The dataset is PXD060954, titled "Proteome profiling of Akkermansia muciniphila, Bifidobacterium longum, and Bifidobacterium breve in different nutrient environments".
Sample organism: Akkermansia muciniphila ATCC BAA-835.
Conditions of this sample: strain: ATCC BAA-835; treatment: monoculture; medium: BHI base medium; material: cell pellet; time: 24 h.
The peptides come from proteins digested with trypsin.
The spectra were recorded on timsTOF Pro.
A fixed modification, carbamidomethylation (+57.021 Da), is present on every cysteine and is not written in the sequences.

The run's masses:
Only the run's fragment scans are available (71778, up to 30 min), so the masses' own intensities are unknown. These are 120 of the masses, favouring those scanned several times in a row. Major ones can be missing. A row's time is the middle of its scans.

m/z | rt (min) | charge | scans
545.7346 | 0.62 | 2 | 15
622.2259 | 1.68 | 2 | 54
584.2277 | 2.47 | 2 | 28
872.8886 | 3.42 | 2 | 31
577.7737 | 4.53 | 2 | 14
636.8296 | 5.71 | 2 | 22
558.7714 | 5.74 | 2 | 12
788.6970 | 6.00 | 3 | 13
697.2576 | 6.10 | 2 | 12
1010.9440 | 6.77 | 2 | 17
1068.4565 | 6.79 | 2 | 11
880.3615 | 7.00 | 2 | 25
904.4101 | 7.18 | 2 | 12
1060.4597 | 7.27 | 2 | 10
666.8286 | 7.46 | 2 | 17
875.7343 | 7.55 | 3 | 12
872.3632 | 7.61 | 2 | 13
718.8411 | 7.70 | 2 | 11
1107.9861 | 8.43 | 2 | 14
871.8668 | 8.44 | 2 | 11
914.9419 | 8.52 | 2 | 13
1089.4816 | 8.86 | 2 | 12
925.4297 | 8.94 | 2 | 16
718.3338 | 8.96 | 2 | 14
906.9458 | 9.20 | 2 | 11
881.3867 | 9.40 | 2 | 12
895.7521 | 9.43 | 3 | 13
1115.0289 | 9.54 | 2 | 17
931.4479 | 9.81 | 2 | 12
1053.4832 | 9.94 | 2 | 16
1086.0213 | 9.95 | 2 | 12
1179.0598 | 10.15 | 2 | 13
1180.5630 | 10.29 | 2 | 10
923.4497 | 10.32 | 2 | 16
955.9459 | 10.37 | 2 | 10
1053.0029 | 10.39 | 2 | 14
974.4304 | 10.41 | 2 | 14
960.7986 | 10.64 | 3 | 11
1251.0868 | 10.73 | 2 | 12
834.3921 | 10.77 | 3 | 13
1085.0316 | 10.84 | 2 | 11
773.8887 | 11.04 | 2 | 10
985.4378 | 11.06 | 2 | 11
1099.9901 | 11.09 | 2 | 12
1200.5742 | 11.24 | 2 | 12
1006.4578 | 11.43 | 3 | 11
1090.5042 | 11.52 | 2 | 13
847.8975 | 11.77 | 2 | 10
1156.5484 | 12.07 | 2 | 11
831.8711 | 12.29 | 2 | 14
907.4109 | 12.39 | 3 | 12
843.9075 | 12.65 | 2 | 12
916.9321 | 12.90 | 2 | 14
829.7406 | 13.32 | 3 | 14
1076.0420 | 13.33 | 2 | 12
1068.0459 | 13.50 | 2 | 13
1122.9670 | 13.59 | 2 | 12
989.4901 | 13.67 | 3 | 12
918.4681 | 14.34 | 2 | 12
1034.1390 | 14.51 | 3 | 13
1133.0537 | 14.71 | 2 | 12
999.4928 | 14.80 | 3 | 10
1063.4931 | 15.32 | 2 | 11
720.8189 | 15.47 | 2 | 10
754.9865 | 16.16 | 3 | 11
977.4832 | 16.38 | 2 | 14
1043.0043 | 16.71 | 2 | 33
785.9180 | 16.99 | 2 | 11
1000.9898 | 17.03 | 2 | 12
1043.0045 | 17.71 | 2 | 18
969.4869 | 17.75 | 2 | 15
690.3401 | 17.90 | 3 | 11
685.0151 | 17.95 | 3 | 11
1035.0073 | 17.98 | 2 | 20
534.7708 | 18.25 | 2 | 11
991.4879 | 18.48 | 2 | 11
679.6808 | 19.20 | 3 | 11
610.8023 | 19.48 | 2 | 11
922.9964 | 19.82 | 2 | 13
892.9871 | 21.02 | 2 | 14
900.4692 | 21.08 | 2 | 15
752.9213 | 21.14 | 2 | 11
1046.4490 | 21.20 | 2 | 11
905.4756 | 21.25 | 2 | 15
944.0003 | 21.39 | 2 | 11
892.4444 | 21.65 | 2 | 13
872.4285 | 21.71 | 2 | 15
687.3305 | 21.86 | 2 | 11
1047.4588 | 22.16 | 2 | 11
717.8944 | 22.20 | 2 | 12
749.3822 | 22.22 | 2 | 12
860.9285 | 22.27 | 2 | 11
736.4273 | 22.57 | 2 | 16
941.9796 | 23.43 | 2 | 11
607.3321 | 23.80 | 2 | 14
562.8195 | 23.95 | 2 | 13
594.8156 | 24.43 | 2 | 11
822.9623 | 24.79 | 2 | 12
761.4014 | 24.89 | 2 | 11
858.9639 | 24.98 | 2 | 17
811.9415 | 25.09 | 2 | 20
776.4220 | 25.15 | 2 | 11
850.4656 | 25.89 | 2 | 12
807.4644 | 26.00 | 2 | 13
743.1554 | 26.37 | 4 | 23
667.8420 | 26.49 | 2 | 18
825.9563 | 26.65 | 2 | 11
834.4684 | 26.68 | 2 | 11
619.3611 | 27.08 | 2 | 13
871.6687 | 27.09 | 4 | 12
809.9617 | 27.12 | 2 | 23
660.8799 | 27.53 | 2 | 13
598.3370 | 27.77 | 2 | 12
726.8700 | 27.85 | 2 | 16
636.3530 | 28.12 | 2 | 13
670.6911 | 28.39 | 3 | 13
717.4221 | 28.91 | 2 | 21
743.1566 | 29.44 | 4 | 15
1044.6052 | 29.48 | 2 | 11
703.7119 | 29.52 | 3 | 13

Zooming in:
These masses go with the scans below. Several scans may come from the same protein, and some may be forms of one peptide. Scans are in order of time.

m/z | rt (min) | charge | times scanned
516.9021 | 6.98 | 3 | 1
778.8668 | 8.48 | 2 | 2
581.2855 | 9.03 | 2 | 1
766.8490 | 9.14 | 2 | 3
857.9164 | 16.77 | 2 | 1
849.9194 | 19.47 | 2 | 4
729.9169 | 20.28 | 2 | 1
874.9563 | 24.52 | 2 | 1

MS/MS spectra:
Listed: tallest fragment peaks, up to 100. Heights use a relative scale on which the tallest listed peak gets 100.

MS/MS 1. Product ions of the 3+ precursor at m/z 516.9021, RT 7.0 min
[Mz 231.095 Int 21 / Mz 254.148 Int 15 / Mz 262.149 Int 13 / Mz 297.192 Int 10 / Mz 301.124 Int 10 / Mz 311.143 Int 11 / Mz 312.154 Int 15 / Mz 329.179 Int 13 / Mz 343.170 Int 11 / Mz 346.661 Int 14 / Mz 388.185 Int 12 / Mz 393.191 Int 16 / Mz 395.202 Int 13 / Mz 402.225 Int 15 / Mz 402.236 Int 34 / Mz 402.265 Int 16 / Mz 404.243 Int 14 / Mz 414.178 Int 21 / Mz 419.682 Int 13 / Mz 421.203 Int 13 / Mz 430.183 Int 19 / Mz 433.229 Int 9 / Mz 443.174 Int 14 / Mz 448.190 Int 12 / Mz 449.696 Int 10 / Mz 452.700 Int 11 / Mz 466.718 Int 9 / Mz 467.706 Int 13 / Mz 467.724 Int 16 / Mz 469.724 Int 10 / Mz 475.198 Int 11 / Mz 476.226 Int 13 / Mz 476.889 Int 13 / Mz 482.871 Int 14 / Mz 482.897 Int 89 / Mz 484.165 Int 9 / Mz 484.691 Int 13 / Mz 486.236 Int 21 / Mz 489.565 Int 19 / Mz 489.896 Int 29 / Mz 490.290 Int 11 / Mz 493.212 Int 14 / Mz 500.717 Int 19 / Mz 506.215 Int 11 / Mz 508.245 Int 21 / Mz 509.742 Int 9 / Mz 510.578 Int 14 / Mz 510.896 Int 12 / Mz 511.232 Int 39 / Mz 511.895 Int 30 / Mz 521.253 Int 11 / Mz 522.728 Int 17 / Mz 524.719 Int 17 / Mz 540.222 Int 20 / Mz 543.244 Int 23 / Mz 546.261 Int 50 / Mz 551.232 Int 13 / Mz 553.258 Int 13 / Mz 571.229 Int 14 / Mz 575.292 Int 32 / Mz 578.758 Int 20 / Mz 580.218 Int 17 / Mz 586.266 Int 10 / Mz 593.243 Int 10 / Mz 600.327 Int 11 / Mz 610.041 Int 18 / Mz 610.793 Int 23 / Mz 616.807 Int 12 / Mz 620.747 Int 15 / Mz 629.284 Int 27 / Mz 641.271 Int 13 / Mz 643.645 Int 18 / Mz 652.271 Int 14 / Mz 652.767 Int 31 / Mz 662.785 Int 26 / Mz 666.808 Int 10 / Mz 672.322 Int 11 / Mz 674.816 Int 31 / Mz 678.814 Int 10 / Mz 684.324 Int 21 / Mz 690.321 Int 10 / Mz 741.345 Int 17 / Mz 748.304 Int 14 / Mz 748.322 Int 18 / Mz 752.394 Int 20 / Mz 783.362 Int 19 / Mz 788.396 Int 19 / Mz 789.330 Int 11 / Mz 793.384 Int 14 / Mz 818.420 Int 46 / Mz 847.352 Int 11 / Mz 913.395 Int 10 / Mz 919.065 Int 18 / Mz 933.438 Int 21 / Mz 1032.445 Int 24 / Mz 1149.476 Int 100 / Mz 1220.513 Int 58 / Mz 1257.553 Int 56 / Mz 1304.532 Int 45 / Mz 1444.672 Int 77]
Annotated peaks: y2 +SR at 262.149, y3 +M at 393.191, y4 +M[Oxidation] at 540.222, y6 +HA at 748.322, y9^2+ +ENG at 524.719, y10 +T at 1149.476, y11 +A at 1220.513, b3 +QVT at 329.179, b9^2+ at 469.724, b11^2+ +AM[Oxidation] at 578.758, y4-CH4SO at 476.226, y5-H2O at 593.243, y6-CH4SO at 684.324, y7-CH4SO at 741.345, y12-NH3 at 1304.532, y12-H2O^2+ at 652.271, y12-NH3^2+ at 652.767, b3-NH3 at 312.154, b8-H2O at 783.362, prec-H2O^3+ at 510.896, prec-NH3^3+ at 511.232
Assignment: QVTATENGHAM[Oxidation]MSR
Confidence: 98%
Protein: Hydroxyethylthiazole kinase (thiM, B2UP55)

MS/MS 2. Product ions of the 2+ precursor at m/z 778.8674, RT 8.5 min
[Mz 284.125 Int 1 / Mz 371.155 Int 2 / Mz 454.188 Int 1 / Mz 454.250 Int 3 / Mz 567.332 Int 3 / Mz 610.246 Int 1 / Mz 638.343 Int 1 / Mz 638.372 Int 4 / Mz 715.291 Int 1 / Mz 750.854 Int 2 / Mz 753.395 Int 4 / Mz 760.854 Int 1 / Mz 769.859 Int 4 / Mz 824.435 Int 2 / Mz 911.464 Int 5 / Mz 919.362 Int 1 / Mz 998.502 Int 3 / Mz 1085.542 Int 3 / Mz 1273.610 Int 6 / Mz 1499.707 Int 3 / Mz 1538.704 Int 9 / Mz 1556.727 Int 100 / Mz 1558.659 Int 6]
Annotated peaks: y4 at 454.250, y5 +L at 567.332, y6 +A at 638.372, y7 +D at 753.395, y8 +A at 824.435, y9 +S at 911.464, y10 +S at 998.502, y11 +S at 1085.542, y13 +ST at 1273.610, y15 +PE at 1499.707, b3 +GPE at 284.125, b4 +S at 371.155, b10 at 919.362, b5-H2O at 454.188, b8-H2O at 715.291, prec-H2O^2+ at 769.859, prec at 1556.727
Assignment: GPESTSSSADALHAAR
Confidence: 99%
Protein: Hydroxyethylthiazole kinase (thiM, B2UP55)

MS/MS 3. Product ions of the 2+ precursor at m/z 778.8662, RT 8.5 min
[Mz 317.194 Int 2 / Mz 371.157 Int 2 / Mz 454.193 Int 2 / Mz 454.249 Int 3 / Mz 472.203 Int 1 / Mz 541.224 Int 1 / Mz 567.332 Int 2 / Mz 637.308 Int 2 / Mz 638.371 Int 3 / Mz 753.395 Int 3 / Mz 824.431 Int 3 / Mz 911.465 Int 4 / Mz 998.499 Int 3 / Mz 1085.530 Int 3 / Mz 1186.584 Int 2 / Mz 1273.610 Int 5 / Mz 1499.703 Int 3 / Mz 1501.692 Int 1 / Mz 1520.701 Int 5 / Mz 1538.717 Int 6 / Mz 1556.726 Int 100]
The same precursor as scan 2 and at about the same time. Recurring here: that scan's y6, y7, y8, y9, y10, y11, y13 and y15.
Annotated peaks: y3 +AAR at 317.194, y4 +H at 454.249, y5 +L at 567.332, y6 +A at 638.371, y7 +D at 753.395, y8 +A at 824.431, y9 +S at 911.465, y10 +S at 998.499, y11 +S at 1085.530, y12 +T at 1186.584, y13 +S at 1273.610, y13^2+ at 637.308, y15 +PE at 1499.703, b4 at 371.157, b5 +T at 472.203, b5-H2O at 454.193, b6-H2O at 541.224, prec at 1556.726
Assignment: GPESTSSSADALHAAR
Confidence: 99%
Protein: Hydroxyethylthiazole kinase (thiM, B2UP55)

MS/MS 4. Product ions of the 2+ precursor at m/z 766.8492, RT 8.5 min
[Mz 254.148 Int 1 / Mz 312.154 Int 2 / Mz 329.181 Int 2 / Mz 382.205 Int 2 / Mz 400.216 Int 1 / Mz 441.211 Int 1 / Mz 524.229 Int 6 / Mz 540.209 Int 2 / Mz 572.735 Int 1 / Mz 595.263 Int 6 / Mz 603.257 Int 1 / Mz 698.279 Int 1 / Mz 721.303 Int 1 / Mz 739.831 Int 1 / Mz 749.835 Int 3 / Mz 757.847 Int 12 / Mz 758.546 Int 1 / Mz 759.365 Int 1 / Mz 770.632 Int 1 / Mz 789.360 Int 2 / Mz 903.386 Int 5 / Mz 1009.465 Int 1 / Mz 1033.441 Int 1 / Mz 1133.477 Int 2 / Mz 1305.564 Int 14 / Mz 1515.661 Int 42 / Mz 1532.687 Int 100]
Against scan 1, this peptide measures about 16.00 Da lighter. Recurring here: scan 1's b3. Shifted by that mass: that scan's y4 to 524.229, y10 to 1133.477.
Annotated peaks: y4 at 524.229, y5 +A at 595.263, y8 +NGH at 903.386, y10 +TE at 1133.477, y12 +TA at 1305.564, b3 +QVT at 329.181, b4 +A at 400.216, b10 at 1009.465, b3-NH3 at 312.154, b4-H2O at 382.205, prec-H2O^2+ at 757.847, prec at 1532.687
Assignment: QVTATENGHAMMSR
Confidence: 99%
Protein: Hydroxyethylthiazole kinase (thiM, B2UP55)

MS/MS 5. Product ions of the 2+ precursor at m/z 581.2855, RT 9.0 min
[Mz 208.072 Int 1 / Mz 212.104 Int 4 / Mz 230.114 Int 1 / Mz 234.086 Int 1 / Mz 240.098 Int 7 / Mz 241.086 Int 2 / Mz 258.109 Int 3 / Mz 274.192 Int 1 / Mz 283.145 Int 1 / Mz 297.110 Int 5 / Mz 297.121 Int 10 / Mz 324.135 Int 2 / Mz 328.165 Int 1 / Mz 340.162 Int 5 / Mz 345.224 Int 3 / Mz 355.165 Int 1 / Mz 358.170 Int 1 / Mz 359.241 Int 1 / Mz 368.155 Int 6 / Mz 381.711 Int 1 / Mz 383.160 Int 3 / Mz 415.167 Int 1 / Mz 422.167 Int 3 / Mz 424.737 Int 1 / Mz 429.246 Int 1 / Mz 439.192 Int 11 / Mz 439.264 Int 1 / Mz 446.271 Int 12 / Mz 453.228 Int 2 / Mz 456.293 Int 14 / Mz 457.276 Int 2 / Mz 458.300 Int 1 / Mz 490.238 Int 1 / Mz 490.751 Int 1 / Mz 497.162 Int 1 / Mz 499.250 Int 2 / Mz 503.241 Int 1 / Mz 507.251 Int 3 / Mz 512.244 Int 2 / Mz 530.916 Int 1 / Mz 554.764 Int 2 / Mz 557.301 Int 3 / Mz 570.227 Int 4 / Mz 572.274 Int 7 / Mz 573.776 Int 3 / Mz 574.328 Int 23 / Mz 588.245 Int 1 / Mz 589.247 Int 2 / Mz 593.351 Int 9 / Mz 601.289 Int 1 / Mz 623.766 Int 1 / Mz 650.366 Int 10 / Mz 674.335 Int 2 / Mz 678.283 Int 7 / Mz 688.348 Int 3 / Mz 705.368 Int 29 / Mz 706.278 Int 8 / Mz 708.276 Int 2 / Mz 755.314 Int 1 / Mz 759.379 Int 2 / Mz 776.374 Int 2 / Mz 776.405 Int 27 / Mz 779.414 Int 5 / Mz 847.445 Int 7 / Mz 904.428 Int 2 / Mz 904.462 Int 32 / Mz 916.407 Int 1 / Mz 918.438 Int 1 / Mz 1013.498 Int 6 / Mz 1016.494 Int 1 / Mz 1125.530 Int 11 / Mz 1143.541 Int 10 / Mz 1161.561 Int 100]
Annotated peaks: y2 +VR at 274.192, y3 +A at 345.224, y4 +T at 446.271, y5 +Q at 574.328, y6 +M at 705.368, y7 +A at 776.405, y8 +A at 847.445, y9 +G at 904.462, b2 +EQ at 258.109, b6 at 588.245, y4-NH3 at 429.246, y5-NH3 at 557.301, y6-NH3 at 688.348, y7-NH3 at 759.379, b2-H2O at 240.098, b2-NH3 at 241.086, b3-H2O at 297.121, b4-H2O at 368.155, b5-H2O at 439.192, b6-H2O at 570.227, a2 at 230.114, prec-H2O^2+ at 572.274, prec at 1161.561
Assignment: EQGAAMQTAVR
Confidence: 99%
Protein: Hydroxyethylthiazole kinase (thiM, B2UP55)

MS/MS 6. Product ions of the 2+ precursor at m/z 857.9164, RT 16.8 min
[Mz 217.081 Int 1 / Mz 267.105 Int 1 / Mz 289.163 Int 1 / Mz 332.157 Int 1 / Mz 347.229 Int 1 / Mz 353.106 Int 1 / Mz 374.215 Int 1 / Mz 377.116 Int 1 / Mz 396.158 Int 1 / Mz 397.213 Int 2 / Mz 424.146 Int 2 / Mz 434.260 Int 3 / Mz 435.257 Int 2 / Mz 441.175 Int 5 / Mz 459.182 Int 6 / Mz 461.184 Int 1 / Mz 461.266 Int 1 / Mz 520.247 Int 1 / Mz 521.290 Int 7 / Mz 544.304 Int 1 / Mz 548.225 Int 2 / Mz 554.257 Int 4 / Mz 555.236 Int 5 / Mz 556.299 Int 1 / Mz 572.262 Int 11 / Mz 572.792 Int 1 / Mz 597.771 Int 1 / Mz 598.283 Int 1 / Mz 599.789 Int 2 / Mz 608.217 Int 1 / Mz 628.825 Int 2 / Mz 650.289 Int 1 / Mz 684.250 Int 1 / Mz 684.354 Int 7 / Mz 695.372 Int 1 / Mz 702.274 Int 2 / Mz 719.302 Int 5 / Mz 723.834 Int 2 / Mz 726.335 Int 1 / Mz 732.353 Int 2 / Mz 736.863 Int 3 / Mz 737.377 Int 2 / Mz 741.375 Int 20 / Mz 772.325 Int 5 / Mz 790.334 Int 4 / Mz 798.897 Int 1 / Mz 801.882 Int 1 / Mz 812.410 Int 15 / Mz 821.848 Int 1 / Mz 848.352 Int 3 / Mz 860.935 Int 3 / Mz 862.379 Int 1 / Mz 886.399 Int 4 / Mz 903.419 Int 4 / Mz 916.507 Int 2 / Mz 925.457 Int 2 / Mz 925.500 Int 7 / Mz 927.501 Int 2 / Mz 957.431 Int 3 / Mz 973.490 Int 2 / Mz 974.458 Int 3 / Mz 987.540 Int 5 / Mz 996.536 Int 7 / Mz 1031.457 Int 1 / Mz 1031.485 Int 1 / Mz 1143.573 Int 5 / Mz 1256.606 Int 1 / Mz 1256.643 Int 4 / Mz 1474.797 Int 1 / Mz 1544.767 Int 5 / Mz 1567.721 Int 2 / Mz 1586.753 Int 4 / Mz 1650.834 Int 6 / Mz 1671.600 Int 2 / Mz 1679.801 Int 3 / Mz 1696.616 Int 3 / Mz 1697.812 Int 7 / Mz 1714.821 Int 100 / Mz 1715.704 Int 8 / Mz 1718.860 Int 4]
Annotated peaks: y3 +VTK at 347.229, y4 +S at 434.260, y5 +S at 521.290, y6 +Y at 684.354, y7 +G at 741.375, y8 +A at 812.410, y9 +L at 925.500, y10 +A at 996.536, y11 +M[Oxidation] at 1143.573, y12 +I at 1256.643, y12^2+ at 628.825, y14^2+ +SE at 736.863, b5 at 459.182, b6 +I at 572.262, b7 +M[Oxidation] at 719.302, b8 +A at 790.334, b9 +L at 903.419, b10 +A at 974.458, b11 +G at 1031.485, b5-H2O at 441.175, b6-H2O at 554.257, b6-NH3 at 555.236, b7-NH3 at 702.274, b8-CH4SO at 726.335, b8-H2O at 772.325, b9-NH3 at 886.399, b10-NH3 at 957.431, prec at 1714.821, int SE at 217.081
Assignment: GNASEIM[Oxidation]ALAGYSSVTK
Confidence: 99%
Protein: Hydroxyethylthiazole kinase (thiM, B2UP55)

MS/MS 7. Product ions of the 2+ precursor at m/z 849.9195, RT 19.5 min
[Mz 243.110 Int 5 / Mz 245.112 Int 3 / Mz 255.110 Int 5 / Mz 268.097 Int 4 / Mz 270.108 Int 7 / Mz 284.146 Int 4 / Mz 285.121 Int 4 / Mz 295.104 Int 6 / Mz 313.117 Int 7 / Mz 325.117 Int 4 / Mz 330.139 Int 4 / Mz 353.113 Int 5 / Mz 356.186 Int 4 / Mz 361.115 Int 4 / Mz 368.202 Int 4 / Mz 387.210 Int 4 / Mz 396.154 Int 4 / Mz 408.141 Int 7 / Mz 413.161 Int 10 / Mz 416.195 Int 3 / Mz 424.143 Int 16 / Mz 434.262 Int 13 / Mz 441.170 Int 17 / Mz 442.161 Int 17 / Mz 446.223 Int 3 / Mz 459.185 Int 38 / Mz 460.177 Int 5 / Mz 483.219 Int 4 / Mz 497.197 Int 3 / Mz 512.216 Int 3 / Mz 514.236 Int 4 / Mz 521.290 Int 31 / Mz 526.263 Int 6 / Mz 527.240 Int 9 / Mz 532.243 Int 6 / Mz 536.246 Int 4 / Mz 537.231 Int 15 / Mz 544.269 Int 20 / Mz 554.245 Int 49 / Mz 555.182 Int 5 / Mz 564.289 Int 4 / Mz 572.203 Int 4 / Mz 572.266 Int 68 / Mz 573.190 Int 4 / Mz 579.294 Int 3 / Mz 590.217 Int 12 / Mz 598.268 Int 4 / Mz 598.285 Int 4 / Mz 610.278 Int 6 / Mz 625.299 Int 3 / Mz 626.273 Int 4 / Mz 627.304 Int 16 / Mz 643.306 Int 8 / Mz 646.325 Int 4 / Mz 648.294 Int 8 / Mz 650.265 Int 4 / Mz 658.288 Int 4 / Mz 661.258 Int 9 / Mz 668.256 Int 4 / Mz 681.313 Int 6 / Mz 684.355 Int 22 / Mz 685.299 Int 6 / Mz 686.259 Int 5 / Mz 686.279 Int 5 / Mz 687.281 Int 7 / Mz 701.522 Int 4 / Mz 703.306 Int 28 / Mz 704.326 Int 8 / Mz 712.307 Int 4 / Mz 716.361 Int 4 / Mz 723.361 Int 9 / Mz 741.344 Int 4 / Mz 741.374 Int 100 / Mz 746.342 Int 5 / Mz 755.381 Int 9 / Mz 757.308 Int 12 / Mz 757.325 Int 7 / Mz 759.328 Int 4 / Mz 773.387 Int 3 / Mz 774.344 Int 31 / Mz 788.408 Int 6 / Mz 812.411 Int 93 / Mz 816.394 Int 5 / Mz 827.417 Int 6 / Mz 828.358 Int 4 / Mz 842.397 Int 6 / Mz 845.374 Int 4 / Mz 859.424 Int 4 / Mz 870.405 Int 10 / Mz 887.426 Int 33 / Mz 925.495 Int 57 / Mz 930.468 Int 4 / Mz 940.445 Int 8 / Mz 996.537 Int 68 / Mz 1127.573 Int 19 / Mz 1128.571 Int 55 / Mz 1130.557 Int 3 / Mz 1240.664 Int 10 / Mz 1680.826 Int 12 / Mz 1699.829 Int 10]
Relative to scan 6, the neutral mass is about 15.99 Da lighter. The peaks in common include that scan's b6, y4, y5, y6, y7, y8, y9 and y10. Moved by the same mass: scan 6's b7 to 703.306, b8 to 774.344, b9 to 887.426, y11 to 1127.573, y12 to 1240.664.
Annotated peaks: y4 at 434.262, y5 +S at 521.290, y6 +Y at 684.355, y7 +G at 741.374, y8 +A at 812.411, y9 +L at 925.495, y10 +A at 996.537, y11 +M at 1127.573, y11^2+ at 564.289, y12 +I at 1240.664, b3 +GNA at 243.110, b4 +S at 330.139, b5 +E at 459.185, b6 +I at 572.266, b7 +M at 703.306, b8 +A at 774.344, b9 +L at 887.426, y7-H2O at 723.361, y15-H2O^2+ at 755.381, b4-NH3 at 313.117, b5-H2O at 441.170, b5-NH3 at 442.161, b7-H2O at 685.299, b7-NH3 at 686.279, b8-NH3 at 757.325, b9-NH3 at 870.405, b10-H2O at 940.445, a6 at 544.269
Assignment: GNASEIMALAGYSSVTK
Confidence: 99%
Protein: Hydroxyethylthiazole kinase (thiM, B2UP55)

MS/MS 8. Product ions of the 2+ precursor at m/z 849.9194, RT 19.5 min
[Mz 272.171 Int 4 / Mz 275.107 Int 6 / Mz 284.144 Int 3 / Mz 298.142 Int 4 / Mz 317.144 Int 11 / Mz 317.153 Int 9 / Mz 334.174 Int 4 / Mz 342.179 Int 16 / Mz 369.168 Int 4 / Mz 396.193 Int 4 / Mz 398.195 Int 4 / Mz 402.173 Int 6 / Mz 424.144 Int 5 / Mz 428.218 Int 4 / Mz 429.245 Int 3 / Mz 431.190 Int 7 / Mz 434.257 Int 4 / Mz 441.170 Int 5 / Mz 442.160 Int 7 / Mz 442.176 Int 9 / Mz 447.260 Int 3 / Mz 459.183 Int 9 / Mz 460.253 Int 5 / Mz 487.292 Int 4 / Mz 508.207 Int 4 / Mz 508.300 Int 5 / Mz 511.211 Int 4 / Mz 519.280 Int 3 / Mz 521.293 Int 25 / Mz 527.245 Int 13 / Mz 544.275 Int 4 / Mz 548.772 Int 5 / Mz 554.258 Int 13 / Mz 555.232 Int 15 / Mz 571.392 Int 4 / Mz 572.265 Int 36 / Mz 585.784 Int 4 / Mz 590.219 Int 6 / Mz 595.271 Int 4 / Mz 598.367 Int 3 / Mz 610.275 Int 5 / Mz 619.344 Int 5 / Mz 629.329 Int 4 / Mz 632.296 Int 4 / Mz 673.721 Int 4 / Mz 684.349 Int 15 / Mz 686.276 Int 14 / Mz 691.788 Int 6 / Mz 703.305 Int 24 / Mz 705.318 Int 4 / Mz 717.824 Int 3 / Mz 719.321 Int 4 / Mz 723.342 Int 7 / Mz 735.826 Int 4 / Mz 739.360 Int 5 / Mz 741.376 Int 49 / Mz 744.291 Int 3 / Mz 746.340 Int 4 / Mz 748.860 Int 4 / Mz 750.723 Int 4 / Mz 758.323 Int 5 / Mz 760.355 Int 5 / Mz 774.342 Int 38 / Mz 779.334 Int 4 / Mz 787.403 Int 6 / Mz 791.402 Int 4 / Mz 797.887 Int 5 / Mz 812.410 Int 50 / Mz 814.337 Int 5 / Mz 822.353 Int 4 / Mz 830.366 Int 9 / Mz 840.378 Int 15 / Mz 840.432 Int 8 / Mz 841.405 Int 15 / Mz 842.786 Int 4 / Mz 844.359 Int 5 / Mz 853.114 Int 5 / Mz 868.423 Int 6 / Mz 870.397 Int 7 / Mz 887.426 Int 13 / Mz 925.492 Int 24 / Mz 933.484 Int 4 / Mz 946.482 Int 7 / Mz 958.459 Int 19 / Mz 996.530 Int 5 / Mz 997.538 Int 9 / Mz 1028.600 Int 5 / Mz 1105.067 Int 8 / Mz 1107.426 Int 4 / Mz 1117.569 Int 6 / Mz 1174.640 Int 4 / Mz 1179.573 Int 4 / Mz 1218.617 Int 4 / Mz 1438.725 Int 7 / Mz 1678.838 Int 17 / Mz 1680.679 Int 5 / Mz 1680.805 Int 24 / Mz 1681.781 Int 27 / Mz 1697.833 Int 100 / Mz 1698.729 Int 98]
The same precursor as scan 7 and at about the same time. The peaks in common include that scan's b9, y4, y5, y6, y7, y8, y9 and y10.
Annotated peaks: y4 at 434.257, y5 +S at 521.293, y6 +Y at 684.349, y7 +G at 741.376, y8 +A at 812.410, y9 +L at 925.492, y10 +A at 996.530, b5 at 459.183, b6 +I at 572.265, b7 +M at 703.305, b8 +A at 774.342, b9 +L at 887.426, b10 +A at 958.459, y8-NH3^2+ at 398.195, y14-H2O at 1438.725, b5-H2O at 441.170, b5-NH3 at 442.160, b6-H2O at 554.258, b6-NH3 at 555.232, b7-NH3 at 686.276, b9-NH3 at 870.397, prec-NH3^2+ at 841.405
Assignment: GNASEIMALAGYSSVTK
Confidence: 99%
Protein: Hydroxyethylthiazole kinase (thiM, B2UP55)

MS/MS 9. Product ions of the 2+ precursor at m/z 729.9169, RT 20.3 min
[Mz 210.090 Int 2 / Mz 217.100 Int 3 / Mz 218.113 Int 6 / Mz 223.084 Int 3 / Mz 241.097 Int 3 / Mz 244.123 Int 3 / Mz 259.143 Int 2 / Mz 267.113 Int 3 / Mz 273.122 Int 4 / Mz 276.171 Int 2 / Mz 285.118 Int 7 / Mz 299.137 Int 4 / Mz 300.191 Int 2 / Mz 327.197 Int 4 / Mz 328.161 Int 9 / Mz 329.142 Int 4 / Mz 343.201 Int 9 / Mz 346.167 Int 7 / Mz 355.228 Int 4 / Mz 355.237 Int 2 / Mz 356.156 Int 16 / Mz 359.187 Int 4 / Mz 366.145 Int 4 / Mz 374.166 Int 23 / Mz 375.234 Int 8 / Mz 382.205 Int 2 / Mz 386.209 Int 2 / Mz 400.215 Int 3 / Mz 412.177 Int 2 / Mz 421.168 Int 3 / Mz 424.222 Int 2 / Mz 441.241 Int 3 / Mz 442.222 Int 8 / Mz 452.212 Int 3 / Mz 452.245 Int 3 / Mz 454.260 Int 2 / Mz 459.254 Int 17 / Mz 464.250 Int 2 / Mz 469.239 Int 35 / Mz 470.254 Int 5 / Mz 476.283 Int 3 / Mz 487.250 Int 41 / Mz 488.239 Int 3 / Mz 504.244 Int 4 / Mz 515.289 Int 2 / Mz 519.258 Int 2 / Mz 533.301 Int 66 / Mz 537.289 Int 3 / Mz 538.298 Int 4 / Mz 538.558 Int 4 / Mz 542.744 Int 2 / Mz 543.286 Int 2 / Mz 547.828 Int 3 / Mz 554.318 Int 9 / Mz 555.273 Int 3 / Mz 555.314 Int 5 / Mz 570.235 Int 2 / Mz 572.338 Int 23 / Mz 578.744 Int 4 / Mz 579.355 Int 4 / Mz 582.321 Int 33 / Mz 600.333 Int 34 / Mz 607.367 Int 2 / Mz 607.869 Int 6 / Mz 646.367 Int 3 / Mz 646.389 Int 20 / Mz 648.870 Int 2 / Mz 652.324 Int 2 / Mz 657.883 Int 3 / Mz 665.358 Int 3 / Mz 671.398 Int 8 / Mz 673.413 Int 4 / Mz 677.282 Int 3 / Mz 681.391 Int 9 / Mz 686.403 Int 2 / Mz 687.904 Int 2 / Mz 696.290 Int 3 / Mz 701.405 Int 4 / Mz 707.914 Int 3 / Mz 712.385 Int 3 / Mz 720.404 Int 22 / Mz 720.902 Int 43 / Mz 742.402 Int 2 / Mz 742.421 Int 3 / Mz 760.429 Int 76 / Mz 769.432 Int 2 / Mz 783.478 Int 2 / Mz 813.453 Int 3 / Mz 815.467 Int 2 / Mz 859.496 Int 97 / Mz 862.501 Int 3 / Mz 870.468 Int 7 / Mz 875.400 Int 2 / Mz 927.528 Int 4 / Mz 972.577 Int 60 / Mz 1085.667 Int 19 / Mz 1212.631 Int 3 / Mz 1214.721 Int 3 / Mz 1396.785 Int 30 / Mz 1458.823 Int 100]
Annotated peaks: y2 +TR at 276.171, y3 +V at 375.234, y4 +T at 476.283, y5 +G at 533.301, y6 +L at 646.389, y7 +N at 760.429, y8 +V at 859.496, y9 +L at 972.577, y10 +L at 1085.667, y12^2+ +GA at 607.367, y13^2+ +T at 657.883, y14^2+ +G at 686.403, b5 at 374.166, b6 +L at 487.250, b7 +L at 600.333, b9 +VN at 813.453, y2-NH3 at 259.143, y4-NH3 at 459.254, y5-H2O at 515.289, y7-H2O at 742.421, b4-H2O at 285.118, b5-H2O at 356.156, b6-H2O at 469.239, b7-H2O at 582.321, b8-H2O at 681.391, a3 at 218.113, a7 at 572.338, prec-H2O^2+ at 720.902, prec at 1458.823
Assignment: SGTGALLVNLGTVTR
Confidence: 99%
Protein: Hydroxyethylthiazole kinase (thiM, B2UP55)

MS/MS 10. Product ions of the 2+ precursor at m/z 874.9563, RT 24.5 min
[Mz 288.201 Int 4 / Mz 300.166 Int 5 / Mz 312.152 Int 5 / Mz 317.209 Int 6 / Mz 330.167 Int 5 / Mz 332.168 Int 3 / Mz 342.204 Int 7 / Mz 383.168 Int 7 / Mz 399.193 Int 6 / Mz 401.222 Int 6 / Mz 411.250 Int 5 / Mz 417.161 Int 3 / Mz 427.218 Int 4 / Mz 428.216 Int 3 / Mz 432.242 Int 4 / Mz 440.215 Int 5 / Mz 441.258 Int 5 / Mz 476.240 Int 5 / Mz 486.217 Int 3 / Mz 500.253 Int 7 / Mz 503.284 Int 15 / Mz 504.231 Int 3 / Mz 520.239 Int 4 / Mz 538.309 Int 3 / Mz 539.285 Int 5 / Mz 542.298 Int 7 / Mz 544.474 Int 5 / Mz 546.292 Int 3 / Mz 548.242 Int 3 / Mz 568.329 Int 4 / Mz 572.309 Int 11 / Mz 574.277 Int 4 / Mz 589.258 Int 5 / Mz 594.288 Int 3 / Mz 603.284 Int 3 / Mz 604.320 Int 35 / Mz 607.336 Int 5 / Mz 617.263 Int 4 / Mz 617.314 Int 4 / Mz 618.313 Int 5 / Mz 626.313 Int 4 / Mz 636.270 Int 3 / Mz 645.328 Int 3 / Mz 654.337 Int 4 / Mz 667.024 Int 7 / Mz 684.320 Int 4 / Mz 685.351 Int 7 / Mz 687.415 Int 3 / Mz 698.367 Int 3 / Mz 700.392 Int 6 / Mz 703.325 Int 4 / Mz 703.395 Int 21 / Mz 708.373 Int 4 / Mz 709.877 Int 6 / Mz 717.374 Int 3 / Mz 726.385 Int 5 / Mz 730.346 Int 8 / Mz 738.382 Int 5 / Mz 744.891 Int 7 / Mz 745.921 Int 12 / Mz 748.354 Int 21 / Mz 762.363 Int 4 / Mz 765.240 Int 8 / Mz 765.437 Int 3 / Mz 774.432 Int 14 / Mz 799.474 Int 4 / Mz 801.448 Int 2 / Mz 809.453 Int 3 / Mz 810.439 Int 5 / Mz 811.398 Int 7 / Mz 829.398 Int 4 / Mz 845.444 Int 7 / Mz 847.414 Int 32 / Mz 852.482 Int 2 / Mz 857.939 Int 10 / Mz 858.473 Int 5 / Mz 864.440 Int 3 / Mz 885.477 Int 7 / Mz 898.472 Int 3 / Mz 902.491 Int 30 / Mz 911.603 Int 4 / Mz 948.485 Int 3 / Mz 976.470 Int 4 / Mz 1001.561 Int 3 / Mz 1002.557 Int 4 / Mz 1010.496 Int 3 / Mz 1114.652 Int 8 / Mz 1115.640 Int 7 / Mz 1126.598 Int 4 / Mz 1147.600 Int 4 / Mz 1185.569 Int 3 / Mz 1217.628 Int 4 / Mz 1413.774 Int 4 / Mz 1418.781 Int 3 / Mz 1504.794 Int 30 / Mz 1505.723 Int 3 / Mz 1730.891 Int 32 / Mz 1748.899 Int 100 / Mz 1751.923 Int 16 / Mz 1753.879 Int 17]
Annotated peaks: y4 at 432.242, y5 +A at 503.284, y6 +T at 604.320, y7 +V at 703.395, y8 +A at 774.432, y9 +Q at 902.491, y10 +V at 1001.561, y11 +L at 1114.652, y15 at 1504.794, y16^2+ +L at 809.453, b3 +MLS at 332.168, b5 +ST at 520.239, b7 +DL at 748.354, b8 +V at 847.414, y9-NH3 at 885.477, b6-H2O at 617.263, b7-H2O at 730.346, b8-H2O at 829.398, prec at 1748.899, int TDL at 330.167, y10 isotope at 1002.557
Assignment: MLSSTDLVQAVTADLGK
Confidence: 99%
Protein: Hydroxyethylthiazole kinase (thiM, B2UP55)

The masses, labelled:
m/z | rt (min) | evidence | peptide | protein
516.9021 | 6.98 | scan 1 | QVTATENGHAM[Oxidation]MSR | thiM
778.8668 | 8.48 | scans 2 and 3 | GPESTSSSADALHAAR | thiM
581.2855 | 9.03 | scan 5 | EQGAAMQTAVR | thiM
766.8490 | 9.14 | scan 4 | QVTATENGHAMMSR | thiM
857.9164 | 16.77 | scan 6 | GNASEIM[Oxidation]ALAGYSSVTK | thiM
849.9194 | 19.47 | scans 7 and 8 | GNASEIMALAGYSSVTK | thiM
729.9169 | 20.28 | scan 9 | SGTGALLVNLGTVTR | thiM
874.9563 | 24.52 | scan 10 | MLSSTDLVQAVTADLGK | thiM

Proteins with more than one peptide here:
- Scans 1, 2, 3, 4, 5, 6, 7, 8, 9 and 10: 6 peptides of Hydroxyethylthiazole kinase (thiM, B2UP55). These scans cover residues 1-17, 63-88, 127-159 and 183-196 of its 271 residues.